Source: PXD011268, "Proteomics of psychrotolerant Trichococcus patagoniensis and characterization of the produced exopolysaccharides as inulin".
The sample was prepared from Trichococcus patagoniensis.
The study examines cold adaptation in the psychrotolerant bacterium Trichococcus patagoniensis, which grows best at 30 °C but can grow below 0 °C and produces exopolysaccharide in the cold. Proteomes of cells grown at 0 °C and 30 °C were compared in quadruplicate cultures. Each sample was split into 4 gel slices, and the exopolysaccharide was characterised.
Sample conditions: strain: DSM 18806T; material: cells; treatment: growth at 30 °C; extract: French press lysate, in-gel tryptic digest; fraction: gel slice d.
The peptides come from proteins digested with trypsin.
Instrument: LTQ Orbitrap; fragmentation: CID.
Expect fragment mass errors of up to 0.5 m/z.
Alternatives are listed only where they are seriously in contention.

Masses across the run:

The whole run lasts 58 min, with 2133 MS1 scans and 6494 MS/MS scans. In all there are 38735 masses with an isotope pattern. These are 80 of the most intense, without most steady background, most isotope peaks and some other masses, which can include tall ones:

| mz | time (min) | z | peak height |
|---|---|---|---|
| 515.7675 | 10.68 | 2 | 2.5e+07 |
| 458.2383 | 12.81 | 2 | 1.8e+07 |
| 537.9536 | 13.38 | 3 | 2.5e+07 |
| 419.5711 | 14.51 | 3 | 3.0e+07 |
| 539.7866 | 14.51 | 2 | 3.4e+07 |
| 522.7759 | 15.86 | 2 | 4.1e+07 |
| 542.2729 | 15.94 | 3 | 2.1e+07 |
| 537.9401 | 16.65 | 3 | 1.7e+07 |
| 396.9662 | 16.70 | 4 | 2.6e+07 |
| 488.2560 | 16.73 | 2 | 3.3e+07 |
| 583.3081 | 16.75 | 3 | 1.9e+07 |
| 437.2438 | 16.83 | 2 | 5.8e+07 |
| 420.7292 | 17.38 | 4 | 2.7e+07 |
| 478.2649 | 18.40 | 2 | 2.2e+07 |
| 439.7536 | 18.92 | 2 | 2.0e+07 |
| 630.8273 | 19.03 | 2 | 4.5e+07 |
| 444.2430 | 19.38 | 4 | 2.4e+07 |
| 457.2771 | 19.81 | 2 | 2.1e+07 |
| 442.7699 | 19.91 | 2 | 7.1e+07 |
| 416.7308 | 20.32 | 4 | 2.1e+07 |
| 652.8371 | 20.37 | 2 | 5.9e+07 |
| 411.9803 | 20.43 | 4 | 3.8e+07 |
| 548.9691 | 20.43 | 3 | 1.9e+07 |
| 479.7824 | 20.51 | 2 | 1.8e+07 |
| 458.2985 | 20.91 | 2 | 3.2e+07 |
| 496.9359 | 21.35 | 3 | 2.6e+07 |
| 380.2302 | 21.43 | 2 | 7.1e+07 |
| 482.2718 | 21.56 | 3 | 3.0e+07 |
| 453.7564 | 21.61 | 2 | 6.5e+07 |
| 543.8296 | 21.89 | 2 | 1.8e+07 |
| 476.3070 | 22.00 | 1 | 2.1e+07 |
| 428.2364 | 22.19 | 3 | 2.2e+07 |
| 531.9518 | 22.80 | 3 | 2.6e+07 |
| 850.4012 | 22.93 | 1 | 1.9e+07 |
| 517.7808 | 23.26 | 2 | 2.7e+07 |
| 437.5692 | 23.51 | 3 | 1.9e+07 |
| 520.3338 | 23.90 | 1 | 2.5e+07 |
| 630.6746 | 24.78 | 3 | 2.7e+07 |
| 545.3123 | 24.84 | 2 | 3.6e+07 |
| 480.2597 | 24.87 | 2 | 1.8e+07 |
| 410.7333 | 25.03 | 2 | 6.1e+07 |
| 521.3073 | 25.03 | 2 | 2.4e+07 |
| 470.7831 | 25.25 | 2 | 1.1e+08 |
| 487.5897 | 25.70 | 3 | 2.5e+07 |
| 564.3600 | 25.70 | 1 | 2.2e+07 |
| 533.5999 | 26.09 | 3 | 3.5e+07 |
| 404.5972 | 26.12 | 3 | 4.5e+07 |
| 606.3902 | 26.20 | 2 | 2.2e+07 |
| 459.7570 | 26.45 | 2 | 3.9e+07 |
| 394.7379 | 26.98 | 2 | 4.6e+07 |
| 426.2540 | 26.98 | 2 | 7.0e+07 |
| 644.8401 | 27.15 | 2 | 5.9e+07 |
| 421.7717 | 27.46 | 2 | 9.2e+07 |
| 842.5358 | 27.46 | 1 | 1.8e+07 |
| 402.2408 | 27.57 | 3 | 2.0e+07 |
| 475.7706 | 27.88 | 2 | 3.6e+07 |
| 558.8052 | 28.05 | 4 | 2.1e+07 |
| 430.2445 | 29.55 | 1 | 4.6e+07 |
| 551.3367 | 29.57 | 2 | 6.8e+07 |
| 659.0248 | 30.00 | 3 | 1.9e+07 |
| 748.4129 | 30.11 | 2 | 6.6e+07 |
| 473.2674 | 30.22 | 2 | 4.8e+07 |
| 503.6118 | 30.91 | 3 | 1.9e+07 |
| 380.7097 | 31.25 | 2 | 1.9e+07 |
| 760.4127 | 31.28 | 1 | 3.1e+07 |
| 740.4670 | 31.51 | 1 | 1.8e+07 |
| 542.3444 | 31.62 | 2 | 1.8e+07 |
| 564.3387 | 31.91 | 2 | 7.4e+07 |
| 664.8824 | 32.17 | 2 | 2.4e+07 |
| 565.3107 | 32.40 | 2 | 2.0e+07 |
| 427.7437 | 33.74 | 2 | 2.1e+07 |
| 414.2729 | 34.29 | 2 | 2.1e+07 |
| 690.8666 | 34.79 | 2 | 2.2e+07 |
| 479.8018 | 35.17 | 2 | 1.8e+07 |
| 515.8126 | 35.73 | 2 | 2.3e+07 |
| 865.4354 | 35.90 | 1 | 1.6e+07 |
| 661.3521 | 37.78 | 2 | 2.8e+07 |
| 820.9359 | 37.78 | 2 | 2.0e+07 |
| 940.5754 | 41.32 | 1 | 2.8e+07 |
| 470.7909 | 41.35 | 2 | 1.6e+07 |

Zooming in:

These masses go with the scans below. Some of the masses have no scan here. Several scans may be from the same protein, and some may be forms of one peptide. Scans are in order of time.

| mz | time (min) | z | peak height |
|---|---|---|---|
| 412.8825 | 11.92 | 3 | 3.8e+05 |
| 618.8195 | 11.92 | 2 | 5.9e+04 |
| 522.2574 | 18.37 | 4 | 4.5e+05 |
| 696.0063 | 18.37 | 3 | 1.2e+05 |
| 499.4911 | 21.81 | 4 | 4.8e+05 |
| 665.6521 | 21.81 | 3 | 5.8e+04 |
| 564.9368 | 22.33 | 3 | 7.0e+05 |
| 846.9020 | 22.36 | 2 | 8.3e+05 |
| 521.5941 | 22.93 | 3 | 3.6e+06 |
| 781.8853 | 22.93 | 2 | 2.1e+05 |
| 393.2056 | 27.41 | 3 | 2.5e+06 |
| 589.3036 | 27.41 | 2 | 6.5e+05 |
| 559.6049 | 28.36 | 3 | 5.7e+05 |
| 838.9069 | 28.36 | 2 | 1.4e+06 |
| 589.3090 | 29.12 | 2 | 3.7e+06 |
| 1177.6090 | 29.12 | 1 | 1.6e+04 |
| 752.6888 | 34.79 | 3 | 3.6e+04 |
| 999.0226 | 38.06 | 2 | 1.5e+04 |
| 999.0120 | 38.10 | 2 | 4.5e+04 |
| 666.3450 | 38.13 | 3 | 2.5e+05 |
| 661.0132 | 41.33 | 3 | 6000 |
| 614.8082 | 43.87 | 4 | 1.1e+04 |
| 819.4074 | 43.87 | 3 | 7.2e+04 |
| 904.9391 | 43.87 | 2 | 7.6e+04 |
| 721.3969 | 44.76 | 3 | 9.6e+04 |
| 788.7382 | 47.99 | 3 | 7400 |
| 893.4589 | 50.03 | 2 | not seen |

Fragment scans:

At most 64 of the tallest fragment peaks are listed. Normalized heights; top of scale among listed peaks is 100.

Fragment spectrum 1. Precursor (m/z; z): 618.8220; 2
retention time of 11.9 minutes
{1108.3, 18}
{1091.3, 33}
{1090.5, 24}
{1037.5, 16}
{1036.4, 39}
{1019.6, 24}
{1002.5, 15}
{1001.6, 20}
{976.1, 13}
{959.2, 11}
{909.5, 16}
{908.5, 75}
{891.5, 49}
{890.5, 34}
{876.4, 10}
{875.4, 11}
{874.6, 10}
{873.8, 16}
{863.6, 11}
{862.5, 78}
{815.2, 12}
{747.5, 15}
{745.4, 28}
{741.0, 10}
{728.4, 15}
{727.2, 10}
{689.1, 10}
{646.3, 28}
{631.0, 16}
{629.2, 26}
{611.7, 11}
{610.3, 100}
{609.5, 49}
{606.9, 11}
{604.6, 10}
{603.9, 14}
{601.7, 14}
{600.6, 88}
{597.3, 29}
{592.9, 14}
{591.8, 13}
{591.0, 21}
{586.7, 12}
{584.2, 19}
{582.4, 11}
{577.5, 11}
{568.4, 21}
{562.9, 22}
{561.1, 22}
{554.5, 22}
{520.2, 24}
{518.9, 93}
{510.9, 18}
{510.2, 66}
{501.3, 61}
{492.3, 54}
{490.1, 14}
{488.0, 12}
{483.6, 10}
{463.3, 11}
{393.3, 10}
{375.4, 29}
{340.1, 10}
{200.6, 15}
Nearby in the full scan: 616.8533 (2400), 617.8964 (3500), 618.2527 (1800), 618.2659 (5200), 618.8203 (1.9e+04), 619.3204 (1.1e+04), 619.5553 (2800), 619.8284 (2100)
Fragment ions:
  490.1 y4
  646.3 y5
  745.4 y6
  908.5 y7
  1036.4 y8
  518.9 y8++
  492.3 b4
  747.5 b6
  862.5 b7
  1090.5 b9
  610.3 precursor-H2O++
  863.6 b7 iso1
  909.5 y7 iso1
  1037.5 y8 iso1
Best match: SIQYVRDNNK (almost certain, 99%)

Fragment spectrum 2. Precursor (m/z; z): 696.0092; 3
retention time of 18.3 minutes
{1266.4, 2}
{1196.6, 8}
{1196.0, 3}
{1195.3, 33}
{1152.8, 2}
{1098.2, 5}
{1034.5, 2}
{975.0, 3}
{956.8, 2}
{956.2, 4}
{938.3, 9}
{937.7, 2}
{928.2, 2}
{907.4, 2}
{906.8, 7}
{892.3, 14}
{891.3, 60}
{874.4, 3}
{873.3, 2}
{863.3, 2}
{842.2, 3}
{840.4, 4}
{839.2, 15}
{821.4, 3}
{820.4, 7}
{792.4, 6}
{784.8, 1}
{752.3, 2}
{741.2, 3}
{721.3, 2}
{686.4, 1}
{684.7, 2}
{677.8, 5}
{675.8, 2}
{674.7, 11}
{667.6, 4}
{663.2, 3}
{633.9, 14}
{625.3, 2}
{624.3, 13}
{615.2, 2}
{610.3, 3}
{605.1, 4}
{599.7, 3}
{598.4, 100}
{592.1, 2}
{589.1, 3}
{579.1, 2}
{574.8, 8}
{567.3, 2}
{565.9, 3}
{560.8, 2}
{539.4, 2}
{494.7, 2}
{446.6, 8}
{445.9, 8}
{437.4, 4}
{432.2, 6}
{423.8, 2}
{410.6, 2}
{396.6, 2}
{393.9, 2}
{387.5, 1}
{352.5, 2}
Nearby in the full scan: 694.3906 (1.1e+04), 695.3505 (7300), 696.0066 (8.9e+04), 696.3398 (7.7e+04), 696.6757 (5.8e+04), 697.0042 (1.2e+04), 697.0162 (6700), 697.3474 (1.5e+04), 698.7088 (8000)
Fragment ions:
  605.1 y5
  752.3 y6
  839.2 y7
  938.3 y8
  1098.2 y9
  1195.3 y10
  598.4 y10++
  633.9 y11++
  975.0 y17++
  820.4 b7
  891.3 b8
  574.8 b10++
  624.3 b11++
  667.6 b12++
  741.2 b13++
  842.2 b15++
  906.8 b16++
  956.2 b17++
  873.3 b8-H2O
  792.4 a7
  445.9 b8++ or b12+++
  674.7 y12-NH3++ or y12-H2O++
  821.4 b7 iso1
  840.4 y7 iso1
  892.3 b8 iso1
Best match: HQKVVEVAPC[+57.0215]VSM[+15.9949]SDEVR (almost certain, 99%)

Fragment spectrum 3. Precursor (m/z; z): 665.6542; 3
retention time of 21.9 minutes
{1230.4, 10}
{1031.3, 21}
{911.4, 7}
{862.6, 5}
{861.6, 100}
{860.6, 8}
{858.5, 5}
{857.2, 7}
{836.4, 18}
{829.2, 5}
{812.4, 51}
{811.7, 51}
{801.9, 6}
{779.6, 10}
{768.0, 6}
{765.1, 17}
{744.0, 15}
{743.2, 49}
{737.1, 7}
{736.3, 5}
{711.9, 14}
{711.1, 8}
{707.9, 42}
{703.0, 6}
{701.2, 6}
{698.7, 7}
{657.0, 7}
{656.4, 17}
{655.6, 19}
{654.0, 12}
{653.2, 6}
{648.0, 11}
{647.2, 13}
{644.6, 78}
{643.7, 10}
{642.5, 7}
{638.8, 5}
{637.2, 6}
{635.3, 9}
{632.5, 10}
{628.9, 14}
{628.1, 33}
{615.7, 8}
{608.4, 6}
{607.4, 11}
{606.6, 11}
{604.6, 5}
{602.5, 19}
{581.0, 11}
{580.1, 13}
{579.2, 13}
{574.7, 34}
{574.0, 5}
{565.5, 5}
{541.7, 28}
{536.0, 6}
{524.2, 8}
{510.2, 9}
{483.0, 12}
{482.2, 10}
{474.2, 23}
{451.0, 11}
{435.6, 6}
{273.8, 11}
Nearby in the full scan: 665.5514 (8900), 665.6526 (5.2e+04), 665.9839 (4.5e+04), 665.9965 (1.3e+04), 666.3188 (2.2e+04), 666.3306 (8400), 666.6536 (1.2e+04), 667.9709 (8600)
Fragment ions:
  451.0 y3
  579.2 y4
  765.1 y6
  836.4 y7
  483.0 y8++
  707.9 y12++
  743.2 y13++
  811.7 y14++
  541.7 y14+++
  861.6 y15++
  574.7 y15+++
  628.1 y16+++
  273.8 b2
  510.2 b4
  1031.3 b9
  580.1 b10++
  1230.4 b11
  615.7 b11++
  604.6 y10-H2O++
  698.7 y12-H2O++
  606.6 b11-H2O++
Best match: LC[+57.0215]VHASTFDQAVSKM[+15.9949]ER (almost certain, 99%)

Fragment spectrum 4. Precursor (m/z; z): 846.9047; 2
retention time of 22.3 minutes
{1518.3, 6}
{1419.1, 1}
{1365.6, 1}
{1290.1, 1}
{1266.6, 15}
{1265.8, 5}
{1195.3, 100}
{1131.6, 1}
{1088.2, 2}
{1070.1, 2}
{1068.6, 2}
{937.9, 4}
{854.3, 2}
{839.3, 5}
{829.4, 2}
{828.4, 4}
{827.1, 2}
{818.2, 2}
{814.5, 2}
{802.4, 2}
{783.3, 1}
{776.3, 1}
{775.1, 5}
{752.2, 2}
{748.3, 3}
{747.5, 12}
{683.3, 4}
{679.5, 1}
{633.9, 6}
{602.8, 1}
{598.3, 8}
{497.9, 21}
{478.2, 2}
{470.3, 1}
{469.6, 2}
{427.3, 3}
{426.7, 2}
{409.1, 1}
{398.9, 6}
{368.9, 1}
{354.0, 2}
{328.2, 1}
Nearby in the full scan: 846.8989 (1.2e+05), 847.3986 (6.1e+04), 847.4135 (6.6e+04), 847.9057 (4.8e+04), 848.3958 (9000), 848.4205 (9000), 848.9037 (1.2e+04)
Compared with scan 2, this peptide measures about 393.21 Da lighter. Shared peaks include that scan's y6, y7, y10, y10++ and y11++. Moved by the same mass: that scan's b7 to 427.3 (b4 here), b8 to 497.9 (b5 here).
Fragment ions:
  752.2 y6
  839.3 y7
  1195.3 y10
  598.3 y10++
  1266.6 y11
  633.9 y11++
  683.3 y12++
  747.5 y13++
  427.3 b4
  497.9 b5
  1518.3 b14
  398.9 a4
Best match: VVEVAPC[+57.0215]VSM[+15.9949]SDEVR (almost certain, 99%)

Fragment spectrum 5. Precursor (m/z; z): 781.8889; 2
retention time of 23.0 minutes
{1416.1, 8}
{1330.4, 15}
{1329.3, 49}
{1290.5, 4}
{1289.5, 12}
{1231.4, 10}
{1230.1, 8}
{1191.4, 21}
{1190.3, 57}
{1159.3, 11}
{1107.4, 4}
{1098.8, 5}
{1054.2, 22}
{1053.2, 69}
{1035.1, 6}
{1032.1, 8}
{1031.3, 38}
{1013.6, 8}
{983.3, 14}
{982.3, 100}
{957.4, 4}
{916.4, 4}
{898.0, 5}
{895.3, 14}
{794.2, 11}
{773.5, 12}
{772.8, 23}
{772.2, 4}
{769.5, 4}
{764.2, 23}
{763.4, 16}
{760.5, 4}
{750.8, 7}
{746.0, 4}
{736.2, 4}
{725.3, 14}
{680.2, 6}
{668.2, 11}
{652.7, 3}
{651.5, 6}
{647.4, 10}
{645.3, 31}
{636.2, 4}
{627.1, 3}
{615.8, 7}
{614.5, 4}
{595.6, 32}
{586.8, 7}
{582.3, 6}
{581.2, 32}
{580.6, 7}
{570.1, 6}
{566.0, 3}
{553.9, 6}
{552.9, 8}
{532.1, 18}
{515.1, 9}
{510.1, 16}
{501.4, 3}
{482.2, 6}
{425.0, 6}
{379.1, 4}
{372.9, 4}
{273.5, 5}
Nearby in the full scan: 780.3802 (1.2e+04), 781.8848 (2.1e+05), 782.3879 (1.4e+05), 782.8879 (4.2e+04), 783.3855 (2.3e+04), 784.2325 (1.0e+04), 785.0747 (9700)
Relative to scan 3, the neutral mass is about 432.18 Da lighter. Shared peaks include scan 3's b4 and b9. Shifted by that mass, divided by the ion's charge: scan 3's y14++ to 595.6 (y11++ here), y15++ to 645.3 (y12++ here).
Fragment ions:
  532.1 y5
  647.4 y6
  794.2 y7
  895.3 y8
  982.3 y9
  1053.2 y10
  1190.3 y11
  595.6 y11++
  1289.5 y12
  645.3 y12++
  725.3 y13++
  372.9 b3
  510.1 b4
  581.2 b5
  668.2 b6
  916.4 b8
  1031.3 b9
  1159.3 b10
  1329.3 b12
  515.1 y5-NH3
  636.2 y12-H2O++
  482.2 a4
  772.8 precursor-H2O++
  582.3 b5 iso1
  983.3 y9 iso1
  1032.1 b9 iso1
  1054.2 y10 iso1
  1191.4 y11 iso1
  1290.5 y12 iso1
  1330.4 b12 iso1
Best match: LC[+57.0215]VHASTFDQAVSK (almost certain, 99%)

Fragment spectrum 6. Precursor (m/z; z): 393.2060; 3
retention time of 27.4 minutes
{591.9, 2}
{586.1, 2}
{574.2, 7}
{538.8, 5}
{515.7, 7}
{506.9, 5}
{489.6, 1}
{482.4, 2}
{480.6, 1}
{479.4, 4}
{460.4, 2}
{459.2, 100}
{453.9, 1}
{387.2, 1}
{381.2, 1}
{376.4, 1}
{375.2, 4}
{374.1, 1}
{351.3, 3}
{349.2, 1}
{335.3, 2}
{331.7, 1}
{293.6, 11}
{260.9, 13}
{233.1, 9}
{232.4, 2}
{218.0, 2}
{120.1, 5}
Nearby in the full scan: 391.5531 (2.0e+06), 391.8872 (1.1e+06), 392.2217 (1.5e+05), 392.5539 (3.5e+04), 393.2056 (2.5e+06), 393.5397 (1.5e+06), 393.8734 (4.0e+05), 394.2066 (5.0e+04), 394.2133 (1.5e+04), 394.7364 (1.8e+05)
Fragment ions:
  586.1 y4
  293.6 y4++
  459.2 y7++
  515.7 y8++
  260.9 b2
  591.9 b5
  233.1 a2
Best match: FLSEDPWKR (almost certain, 99%)

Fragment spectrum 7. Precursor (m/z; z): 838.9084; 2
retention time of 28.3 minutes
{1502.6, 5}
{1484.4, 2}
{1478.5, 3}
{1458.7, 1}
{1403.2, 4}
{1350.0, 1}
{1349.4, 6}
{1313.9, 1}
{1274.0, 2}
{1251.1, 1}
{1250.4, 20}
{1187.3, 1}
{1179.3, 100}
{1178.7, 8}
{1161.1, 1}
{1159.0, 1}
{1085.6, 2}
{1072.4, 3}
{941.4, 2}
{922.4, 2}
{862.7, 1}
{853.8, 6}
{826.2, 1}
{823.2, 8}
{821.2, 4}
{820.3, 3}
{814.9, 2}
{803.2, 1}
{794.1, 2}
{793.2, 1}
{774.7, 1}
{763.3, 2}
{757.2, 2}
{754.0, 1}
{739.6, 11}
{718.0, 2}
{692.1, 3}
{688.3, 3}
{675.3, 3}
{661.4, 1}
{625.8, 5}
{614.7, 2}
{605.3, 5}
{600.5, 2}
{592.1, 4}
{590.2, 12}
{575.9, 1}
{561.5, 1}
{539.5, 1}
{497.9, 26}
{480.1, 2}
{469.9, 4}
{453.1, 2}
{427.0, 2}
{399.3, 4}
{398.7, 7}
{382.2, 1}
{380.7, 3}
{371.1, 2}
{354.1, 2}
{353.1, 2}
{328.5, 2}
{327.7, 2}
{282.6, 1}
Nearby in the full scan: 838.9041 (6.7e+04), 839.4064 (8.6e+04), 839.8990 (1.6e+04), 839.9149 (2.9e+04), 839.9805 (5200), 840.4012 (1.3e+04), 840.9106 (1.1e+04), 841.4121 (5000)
Against scan 4, this peptide measures about 15.99 Da lighter. Recurring here: scan 4's b4. Shifted by that mass, divided by the ion's charge: that scan's b14 to 1502.6, y7 to 823.2, y10 to 1179.3, y10++ to 590.2, y11 to 1250.4.
Fragment ions:
  605.3 y5
  823.2 y7
  922.4 y8
  1179.3 y10
  590.2 y10++
  1250.4 y11
  625.8 y11++
  1349.4 y12
  675.3 y12++
  1478.5 y13
  739.6 y13++
  427.0 b4
  1072.4 b10
  1502.6 b14
  480.1 b5-H2O
Best match: VVEVAPC[+57.0215]VSMSDEVR (almost certain, 99%)

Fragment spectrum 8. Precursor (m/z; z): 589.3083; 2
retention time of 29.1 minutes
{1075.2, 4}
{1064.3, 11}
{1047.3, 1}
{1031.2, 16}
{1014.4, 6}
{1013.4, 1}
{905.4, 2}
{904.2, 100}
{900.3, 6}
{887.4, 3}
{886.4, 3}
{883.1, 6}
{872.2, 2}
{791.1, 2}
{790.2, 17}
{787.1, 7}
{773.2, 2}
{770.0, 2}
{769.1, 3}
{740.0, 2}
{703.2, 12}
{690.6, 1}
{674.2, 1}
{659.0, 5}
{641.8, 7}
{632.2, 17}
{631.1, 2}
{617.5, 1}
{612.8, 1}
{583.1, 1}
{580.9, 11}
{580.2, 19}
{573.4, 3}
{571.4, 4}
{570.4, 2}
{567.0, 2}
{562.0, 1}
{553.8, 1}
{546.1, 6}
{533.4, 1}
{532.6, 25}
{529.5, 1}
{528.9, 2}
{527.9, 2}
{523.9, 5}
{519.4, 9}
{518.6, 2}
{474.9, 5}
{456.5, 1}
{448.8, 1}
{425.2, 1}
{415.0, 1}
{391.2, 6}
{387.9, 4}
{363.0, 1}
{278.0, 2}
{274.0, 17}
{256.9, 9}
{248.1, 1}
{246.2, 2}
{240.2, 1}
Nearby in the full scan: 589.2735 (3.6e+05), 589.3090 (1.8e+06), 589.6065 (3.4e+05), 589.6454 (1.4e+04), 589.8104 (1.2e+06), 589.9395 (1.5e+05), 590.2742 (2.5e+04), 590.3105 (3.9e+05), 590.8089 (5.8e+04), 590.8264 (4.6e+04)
Fragment ions:
  391.2 y3
  519.4 y4
  632.2 y5
  703.2 y6
  790.2 y7
  904.2 y8
  1064.3 y9
  532.6 y9++
  274.0 b2
  387.9 b3
  474.9 b4
  546.1 b5
  659.0 b6
  787.1 b7
  900.3 b8
  1031.2 b9
  886.4 y8-H2O
  256.9 b2-NH3
  769.1 b7-H2O
  1014.4 b9-NH3
  580.2 precursor-H2O++
  791.1 y7 iso1
  905.4 y8 iso1
Best match: IC[+57.0215]NSALQLMK (almost certain, 99%)

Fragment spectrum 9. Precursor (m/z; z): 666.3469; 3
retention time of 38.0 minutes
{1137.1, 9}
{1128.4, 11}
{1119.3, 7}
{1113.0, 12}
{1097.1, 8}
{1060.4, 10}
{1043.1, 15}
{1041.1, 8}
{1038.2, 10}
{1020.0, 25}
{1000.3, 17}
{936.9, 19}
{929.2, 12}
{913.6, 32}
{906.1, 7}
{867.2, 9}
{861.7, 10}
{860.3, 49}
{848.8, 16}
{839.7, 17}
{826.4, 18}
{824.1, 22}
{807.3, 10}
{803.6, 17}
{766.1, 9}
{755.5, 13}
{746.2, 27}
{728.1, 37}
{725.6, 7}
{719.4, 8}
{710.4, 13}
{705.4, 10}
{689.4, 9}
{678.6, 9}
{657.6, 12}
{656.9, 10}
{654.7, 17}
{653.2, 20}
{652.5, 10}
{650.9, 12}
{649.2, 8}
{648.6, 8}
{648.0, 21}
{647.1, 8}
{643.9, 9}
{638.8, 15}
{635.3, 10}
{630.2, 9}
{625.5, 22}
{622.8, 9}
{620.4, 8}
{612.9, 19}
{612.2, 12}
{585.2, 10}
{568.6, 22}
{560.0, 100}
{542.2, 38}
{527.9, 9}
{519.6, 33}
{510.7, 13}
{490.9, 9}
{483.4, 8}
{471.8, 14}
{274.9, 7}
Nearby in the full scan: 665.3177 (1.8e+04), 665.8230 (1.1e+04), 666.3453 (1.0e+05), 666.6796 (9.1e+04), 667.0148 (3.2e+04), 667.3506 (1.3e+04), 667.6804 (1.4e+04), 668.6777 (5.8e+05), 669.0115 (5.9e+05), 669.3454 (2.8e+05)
Fragment ions:
  542.2 y5
  689.4 y6
  746.2 y7
  860.3 y8
  1060.4 y10
  653.2 b5
  519.6 b9++
  654.7 b12++
  728.1 b13++
  510.7 b9-H2O++
  560.0 b10-H2O++
  719.4 b13-H2O++
Best match: TM[+15.9949]QYIGNITVNGFPGIQK (almost certain, 99%)

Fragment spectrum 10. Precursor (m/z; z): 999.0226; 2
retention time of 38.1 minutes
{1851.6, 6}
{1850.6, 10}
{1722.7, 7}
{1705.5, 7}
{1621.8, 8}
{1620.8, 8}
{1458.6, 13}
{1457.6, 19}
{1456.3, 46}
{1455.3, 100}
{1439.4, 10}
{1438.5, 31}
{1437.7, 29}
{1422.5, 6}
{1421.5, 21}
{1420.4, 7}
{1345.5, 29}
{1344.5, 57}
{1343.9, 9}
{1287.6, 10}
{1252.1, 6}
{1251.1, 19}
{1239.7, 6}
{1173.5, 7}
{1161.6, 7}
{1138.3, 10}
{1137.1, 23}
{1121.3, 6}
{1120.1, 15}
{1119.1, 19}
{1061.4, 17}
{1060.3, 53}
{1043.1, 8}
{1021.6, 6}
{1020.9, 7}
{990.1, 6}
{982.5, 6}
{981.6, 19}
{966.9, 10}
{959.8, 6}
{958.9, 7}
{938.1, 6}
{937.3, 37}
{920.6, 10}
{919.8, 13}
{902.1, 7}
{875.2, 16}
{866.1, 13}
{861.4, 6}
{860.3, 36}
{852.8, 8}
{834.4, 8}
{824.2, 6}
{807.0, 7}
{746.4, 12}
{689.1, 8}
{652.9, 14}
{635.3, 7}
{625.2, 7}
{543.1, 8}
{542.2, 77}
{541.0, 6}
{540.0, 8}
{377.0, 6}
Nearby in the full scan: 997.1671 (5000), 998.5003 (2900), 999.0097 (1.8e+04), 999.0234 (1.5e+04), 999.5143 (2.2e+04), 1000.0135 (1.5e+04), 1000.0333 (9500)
The same neutral mass as scan 9, in a different charge state and at about the same time. The peaks in common include that scan's b5, y5, y6, y7, y8 and y10.
Fragment ions:
  542.2 y5
  689.1 y6
  746.4 y7
  860.3 y8
  1060.3 y10
  1173.5 y11
  1287.6 y12
  1344.5 y13
  1457.6 y14
  1620.8 y15
  875.2 y16++
  377.0 b3
  540.0 b4
  652.9 b5
  824.2 b7
  937.3 b8
  1137.1 b10
  1455.3 b13
  1722.7 b16
  1850.6 b17
  807.0 b7-NH3
  1119.1 b10-H2O
  1437.7 b13-H2O
  1438.5 b13-NH3
  1705.5 b16-NH3
  625.2 a5
  543.1 y5 iso1
  861.4 y8 iso1
  938.1 b8 iso1
  1061.4 y10 iso1
  1120.1 b10-H2O iso1
  1345.5 y13 iso1
  1439.4 b13-NH3 iso1
  1456.3 b13 iso1
  1458.6 y14 iso1
  1621.8 y15 iso1
  1851.6 b17 iso1
Best match: TM[+15.9949]QYIGNITVNGFPGIQK (almost certain, 99%)

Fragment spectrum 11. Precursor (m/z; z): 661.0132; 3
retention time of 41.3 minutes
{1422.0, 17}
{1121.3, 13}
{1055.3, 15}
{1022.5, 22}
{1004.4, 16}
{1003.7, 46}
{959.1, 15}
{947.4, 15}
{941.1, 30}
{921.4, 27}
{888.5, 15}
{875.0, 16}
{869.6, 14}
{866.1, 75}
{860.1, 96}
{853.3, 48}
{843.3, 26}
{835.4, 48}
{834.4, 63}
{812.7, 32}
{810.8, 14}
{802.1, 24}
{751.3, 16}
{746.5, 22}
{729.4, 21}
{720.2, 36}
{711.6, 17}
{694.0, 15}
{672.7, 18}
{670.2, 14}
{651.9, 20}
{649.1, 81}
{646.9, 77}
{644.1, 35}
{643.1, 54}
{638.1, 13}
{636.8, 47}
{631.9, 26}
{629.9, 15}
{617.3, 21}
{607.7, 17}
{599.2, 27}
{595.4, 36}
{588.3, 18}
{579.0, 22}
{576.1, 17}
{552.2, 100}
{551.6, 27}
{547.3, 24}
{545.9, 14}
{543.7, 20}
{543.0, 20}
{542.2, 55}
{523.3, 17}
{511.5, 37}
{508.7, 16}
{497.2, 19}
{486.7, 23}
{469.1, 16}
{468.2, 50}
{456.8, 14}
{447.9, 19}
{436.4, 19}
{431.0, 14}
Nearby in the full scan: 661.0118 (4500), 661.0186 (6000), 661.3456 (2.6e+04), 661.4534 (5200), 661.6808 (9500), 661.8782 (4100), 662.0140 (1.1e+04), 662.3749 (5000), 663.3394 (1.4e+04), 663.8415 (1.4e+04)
Compared with scan 9, the neutral mass is about 16.00 Da lighter. The peaks in common include scan 9's y5 and y8. Shifted by that mass, divided by the ion's charge: scan 9's b9++ to 511.5, b12++ to 646.9, b13++ to 720.2.
Fragment ions:
  542.2 y5
  860.1 y8
  672.7 y13++
  729.4 y14++
  810.8 y15++
  875.0 y16++
  694.0 b6
  921.4 b8
  1022.5 b9
  511.5 b9++
  1121.3 b10
  646.9 b12++
  720.2 b13++
  843.3 y8-NH3
  552.2 b10-H2O++
Best match: TMQYIGNITVNGFPGIQK (almost certain, 99%)

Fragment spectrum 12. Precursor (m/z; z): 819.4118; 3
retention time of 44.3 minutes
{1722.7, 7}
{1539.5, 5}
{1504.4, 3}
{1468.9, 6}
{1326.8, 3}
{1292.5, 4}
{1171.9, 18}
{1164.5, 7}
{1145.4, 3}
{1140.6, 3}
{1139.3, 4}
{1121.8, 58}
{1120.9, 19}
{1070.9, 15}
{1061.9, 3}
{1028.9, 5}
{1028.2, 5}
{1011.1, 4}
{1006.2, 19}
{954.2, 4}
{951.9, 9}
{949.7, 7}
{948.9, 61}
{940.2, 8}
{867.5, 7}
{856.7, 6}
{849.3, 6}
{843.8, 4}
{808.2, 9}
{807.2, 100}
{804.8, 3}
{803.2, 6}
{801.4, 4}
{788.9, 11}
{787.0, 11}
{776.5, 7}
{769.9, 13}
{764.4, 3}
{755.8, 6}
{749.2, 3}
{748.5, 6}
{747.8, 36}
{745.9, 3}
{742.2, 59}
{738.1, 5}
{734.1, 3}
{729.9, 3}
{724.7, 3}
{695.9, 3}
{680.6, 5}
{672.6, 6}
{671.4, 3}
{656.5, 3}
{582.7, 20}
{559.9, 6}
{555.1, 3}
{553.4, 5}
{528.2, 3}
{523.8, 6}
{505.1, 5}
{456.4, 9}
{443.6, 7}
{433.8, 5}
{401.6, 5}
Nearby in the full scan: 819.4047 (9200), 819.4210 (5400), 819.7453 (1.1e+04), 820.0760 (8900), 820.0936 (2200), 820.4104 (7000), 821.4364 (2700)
Fragment ions:
  553.4 y4
  1164.5 y10
  582.7 y10++
  656.5 y11++
  729.9 y12++
  787.0 y13++
  948.9 y16++
  1006.2 y17++
  1070.9 y18++
  1121.8 y19++
  1171.9 y20++
  1145.4 b10
  1292.5 b11
  776.5 y6-H2O
  940.2 y16-H2O++
  742.2 y19-H2O+++
Best match: ITTEDPLNNFFPDTGKINTYR (almost certain, 99%)

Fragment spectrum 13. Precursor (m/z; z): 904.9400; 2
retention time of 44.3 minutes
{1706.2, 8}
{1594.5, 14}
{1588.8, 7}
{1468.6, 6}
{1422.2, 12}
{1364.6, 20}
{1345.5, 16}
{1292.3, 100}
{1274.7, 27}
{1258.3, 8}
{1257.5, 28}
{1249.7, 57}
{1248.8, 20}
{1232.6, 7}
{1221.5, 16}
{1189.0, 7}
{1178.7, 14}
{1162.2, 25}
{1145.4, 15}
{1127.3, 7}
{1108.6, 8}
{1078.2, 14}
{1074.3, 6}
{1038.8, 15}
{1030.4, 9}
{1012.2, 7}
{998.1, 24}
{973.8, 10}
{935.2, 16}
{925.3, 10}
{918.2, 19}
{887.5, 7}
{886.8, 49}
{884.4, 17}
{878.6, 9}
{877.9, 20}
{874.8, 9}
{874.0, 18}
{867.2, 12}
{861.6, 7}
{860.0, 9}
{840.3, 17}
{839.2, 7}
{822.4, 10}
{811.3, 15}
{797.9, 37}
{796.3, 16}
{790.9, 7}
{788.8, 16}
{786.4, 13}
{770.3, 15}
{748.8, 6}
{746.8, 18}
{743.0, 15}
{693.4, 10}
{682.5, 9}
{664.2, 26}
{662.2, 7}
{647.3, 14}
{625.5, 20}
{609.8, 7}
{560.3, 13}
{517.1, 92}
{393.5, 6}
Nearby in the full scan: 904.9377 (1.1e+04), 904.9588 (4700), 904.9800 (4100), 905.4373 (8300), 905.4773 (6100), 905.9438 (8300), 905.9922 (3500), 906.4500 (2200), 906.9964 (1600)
Compared with scan 12, the neutral mass is about 647.35 Da lighter. Shared peaks include scan 12's b10 and b11. Shifted by that mass, divided by the ion's charge: scan 12's y10 to 517.1 (y5 here), y16++ to 625.5 (y11++ here), y19++ to 797.9 (y14++ here).
Fragment ions:
  517.1 y5
  664.2 y6
  811.3 y7
  925.3 y8
  1249.7 y11
  625.5 y11++
  1364.6 y12
  1594.5 y14
  797.9 y14++
  560.3 b5
  770.3 b7
  884.4 b8
  1145.4 b10
  1292.3 b11
  647.3 y6-NH3
  1232.6 y11-NH3
  1127.3 b10-H2O
  1588.8 b14-NH3
Best match: ITTEDPLNNFFPDTGK (almost certain, 99%)

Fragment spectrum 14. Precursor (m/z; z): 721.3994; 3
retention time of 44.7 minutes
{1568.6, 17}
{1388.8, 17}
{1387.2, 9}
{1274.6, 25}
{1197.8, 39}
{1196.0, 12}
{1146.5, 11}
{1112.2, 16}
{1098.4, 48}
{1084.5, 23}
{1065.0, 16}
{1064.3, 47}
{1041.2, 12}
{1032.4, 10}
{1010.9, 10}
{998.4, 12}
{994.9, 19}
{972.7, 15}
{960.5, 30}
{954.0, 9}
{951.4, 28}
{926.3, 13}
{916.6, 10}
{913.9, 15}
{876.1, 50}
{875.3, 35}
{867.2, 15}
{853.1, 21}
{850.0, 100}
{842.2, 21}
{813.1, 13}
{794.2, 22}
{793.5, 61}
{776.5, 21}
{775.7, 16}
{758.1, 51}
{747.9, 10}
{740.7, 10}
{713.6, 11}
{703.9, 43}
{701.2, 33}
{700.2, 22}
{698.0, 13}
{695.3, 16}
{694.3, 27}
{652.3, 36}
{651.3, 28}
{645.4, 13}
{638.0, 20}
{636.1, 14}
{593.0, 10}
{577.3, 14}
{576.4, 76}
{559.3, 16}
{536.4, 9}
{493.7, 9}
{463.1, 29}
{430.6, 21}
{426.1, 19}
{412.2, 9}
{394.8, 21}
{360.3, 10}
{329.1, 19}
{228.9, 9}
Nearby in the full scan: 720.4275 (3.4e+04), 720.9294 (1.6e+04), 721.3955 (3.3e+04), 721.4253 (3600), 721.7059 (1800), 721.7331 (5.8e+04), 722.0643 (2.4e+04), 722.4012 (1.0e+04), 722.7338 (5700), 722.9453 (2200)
Fragment ions:
  463.1 y3
  576.4 y4
  1098.4 y10
  875.3 y16++
  960.5 y18++
  951.4 b9
  1064.3 b10
  1274.6 b12
  694.3 b13++
  793.5 b16++
  994.9 b19++
  700.2 y6-H2O
  701.2 y6-NH3
  638.0 b12++ or b6
  577.3 y4 iso1
Best match: EIGIPQQANIPLIGAAIQC[+57.0215]R (highly likely, 90%)

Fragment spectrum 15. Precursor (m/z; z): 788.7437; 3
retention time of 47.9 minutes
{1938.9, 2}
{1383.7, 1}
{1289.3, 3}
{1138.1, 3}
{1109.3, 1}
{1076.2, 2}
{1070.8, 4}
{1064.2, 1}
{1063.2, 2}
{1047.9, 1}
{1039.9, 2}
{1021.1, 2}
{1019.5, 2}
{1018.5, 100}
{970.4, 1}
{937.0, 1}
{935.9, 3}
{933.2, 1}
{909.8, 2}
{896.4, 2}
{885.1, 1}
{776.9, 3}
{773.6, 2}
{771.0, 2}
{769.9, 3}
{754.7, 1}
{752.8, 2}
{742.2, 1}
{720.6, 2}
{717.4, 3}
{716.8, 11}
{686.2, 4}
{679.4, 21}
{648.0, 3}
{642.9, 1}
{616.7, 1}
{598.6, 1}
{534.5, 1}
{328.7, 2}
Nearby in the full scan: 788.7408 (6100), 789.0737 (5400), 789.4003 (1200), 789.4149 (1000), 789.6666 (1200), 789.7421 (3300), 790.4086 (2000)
Fragment ions:
  1070.8 y10
  1018.5 y18++
  679.4 y18+++
  717.4 y19+++
  648.0 b11++
  716.8 b12++
Best match: TNIPFM[+15.9949]FNVITHPIFVSGDAK (highly likely, 90%)

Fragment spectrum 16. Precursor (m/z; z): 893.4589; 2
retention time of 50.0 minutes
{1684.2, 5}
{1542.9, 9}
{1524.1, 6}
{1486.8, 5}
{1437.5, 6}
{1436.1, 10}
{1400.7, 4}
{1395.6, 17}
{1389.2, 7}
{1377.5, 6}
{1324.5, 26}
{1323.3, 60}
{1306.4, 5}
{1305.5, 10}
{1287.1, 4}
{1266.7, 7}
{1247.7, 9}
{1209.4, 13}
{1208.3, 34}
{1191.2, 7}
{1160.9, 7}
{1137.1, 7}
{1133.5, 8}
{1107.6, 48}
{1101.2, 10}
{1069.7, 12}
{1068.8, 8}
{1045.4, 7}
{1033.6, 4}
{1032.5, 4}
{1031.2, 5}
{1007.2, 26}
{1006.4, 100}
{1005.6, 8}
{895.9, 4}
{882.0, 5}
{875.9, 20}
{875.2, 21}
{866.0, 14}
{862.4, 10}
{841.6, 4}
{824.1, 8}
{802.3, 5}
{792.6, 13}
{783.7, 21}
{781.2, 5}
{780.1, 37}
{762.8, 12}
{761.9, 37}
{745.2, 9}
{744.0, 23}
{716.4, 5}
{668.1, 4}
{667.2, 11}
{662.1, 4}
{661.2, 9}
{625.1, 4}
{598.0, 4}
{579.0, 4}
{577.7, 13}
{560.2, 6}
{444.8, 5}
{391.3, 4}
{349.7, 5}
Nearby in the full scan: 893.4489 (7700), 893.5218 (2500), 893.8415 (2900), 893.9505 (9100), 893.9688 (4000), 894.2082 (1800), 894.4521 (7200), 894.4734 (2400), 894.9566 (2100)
Fragment ions:
  391.3 y3
  667.2 y5
  1006.4 y8
  1107.6 y9
  1208.3 y10
  1323.3 y11
  792.6 y13++
  1266.7 b11
  1395.6 b12
  1542.9 b13
  1305.5 y11-H2O
  560.2 b5-H2O
  661.2 b6-H2O
  1377.5 b12-H2O
  780.1 y6 or b7
  662.1 b6-H2O iso1
  668.1 y5 iso1
  1007.2 y8 iso1
  1209.4 y10 iso1
  1306.4 y11-H2O iso1
Best match: TTFIDTTPELFEFPK (almost certain, 99%)

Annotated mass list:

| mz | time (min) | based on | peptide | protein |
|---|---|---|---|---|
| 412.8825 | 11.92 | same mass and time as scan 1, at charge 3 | SIQYVRDNNK | Pyruvate carboxylase (A0A2T5IMW3) |
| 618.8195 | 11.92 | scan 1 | SIQYVRDNNK | Pyruvate carboxylase (A0A2T5IMW3) |
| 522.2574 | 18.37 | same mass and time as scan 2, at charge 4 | HQKVVEVAPC[+57.0215]VSM[+15.9949]SDEVR | Pyruvate carboxylase (A0A2T5IMW3) |
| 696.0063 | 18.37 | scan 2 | HQKVVEVAPC[+57.0215]VSM[+15.9949]SDEVR | Pyruvate carboxylase (A0A2T5IMW3) |
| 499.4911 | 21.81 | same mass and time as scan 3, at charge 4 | LC[+57.0215]VHASTFDQAVSKM[+15.9949]ER | Pyruvate carboxylase (A0A2T5IMW3) |
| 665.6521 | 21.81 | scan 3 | LC[+57.0215]VHASTFDQAVSKM[+15.9949]ER | Pyruvate carboxylase (A0A2T5IMW3) |
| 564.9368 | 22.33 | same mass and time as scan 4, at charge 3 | VVEVAPC[+57.0215]VSM[+15.9949]SDEVR | Pyruvate carboxylase (A0A2T5IMW3) |
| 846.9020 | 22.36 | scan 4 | VVEVAPC[+57.0215]VSM[+15.9949]SDEVR | Pyruvate carboxylase (A0A2T5IMW3) |
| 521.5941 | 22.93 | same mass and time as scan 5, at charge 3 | LC[+57.0215]VHASTFDQAVSK | Pyruvate carboxylase (A0A2T5IMW3) |
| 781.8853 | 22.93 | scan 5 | LC[+57.0215]VHASTFDQAVSK | Pyruvate carboxylase (A0A2T5IMW3) |
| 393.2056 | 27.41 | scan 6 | FLSEDPWKR | Pyruvate carboxylase (A0A2T5IMW3) |
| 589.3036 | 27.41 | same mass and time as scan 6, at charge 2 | FLSEDPWKR | Pyruvate carboxylase (A0A2T5IMW3) |
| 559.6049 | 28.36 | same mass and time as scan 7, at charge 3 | VVEVAPC[+57.0215]VSMSDEVR | Pyruvate carboxylase (A0A2T5IMW3) |
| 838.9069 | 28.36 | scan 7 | VVEVAPC[+57.0215]VSMSDEVR | Pyruvate carboxylase (A0A2T5IMW3) |
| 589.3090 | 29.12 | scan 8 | IC[+57.0215]NSALQLMK | Pyruvate carboxylase (A0A2T5IMW3) |
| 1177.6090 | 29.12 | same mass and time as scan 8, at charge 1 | IC[+57.0215]NSALQLMK | Pyruvate carboxylase (A0A2T5IMW3) |
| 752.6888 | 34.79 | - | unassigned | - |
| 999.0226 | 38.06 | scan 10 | TM[+15.9949]QYIGNITVNGFPGIQK | Pyruvate carboxylase (A0A2T5IMW3) |
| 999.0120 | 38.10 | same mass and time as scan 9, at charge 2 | TM[+15.9949]QYIGNITVNGFPGIQK | Pyruvate carboxylase (A0A2T5IMW3) |
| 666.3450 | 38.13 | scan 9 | TM[+15.9949]QYIGNITVNGFPGIQK | Pyruvate carboxylase (A0A2T5IMW3) |
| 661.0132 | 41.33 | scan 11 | TMQYIGNITVNGFPGIQK | Pyruvate carboxylase (A0A2T5IMW3) |
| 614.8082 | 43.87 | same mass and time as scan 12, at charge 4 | ITTEDPLNNFFPDTGKINTYR | Pyruvate carboxylase (A0A2T5IMW3) |
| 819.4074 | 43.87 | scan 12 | ITTEDPLNNFFPDTGKINTYR | Pyruvate carboxylase (A0A2T5IMW3) |
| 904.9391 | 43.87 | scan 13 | ITTEDPLNNFFPDTGK | Pyruvate carboxylase (A0A2T5IMW3) |
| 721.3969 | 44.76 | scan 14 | EIGIPQQANIPLIGAAIQC[+57.0215]R | Pyruvate carboxylase (A0A2T5IMW3) |
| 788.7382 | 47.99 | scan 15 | TNIPFM[+15.9949]FNVITHPIFVSGDAK | Pyruvate carboxylase (A0A2T5IMW3) |
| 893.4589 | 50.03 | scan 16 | TTFIDTTPELFEFPK | Pyruvate carboxylase (A0A2T5IMW3) |

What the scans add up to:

- Scans 1, 2, 3, 4, 5, 6, 7, 8, 9, 10, 11, 12, 13, 14, 15 and 16: 13 peptides of Pyruvate carboxylase (C8U37_10548, A0A2T5IMW3). These scans cover residues 235-252, 255-264, 323-363, 394-410, 422-457, 465-482, 584-592 and 655-664 of its 1143 residues.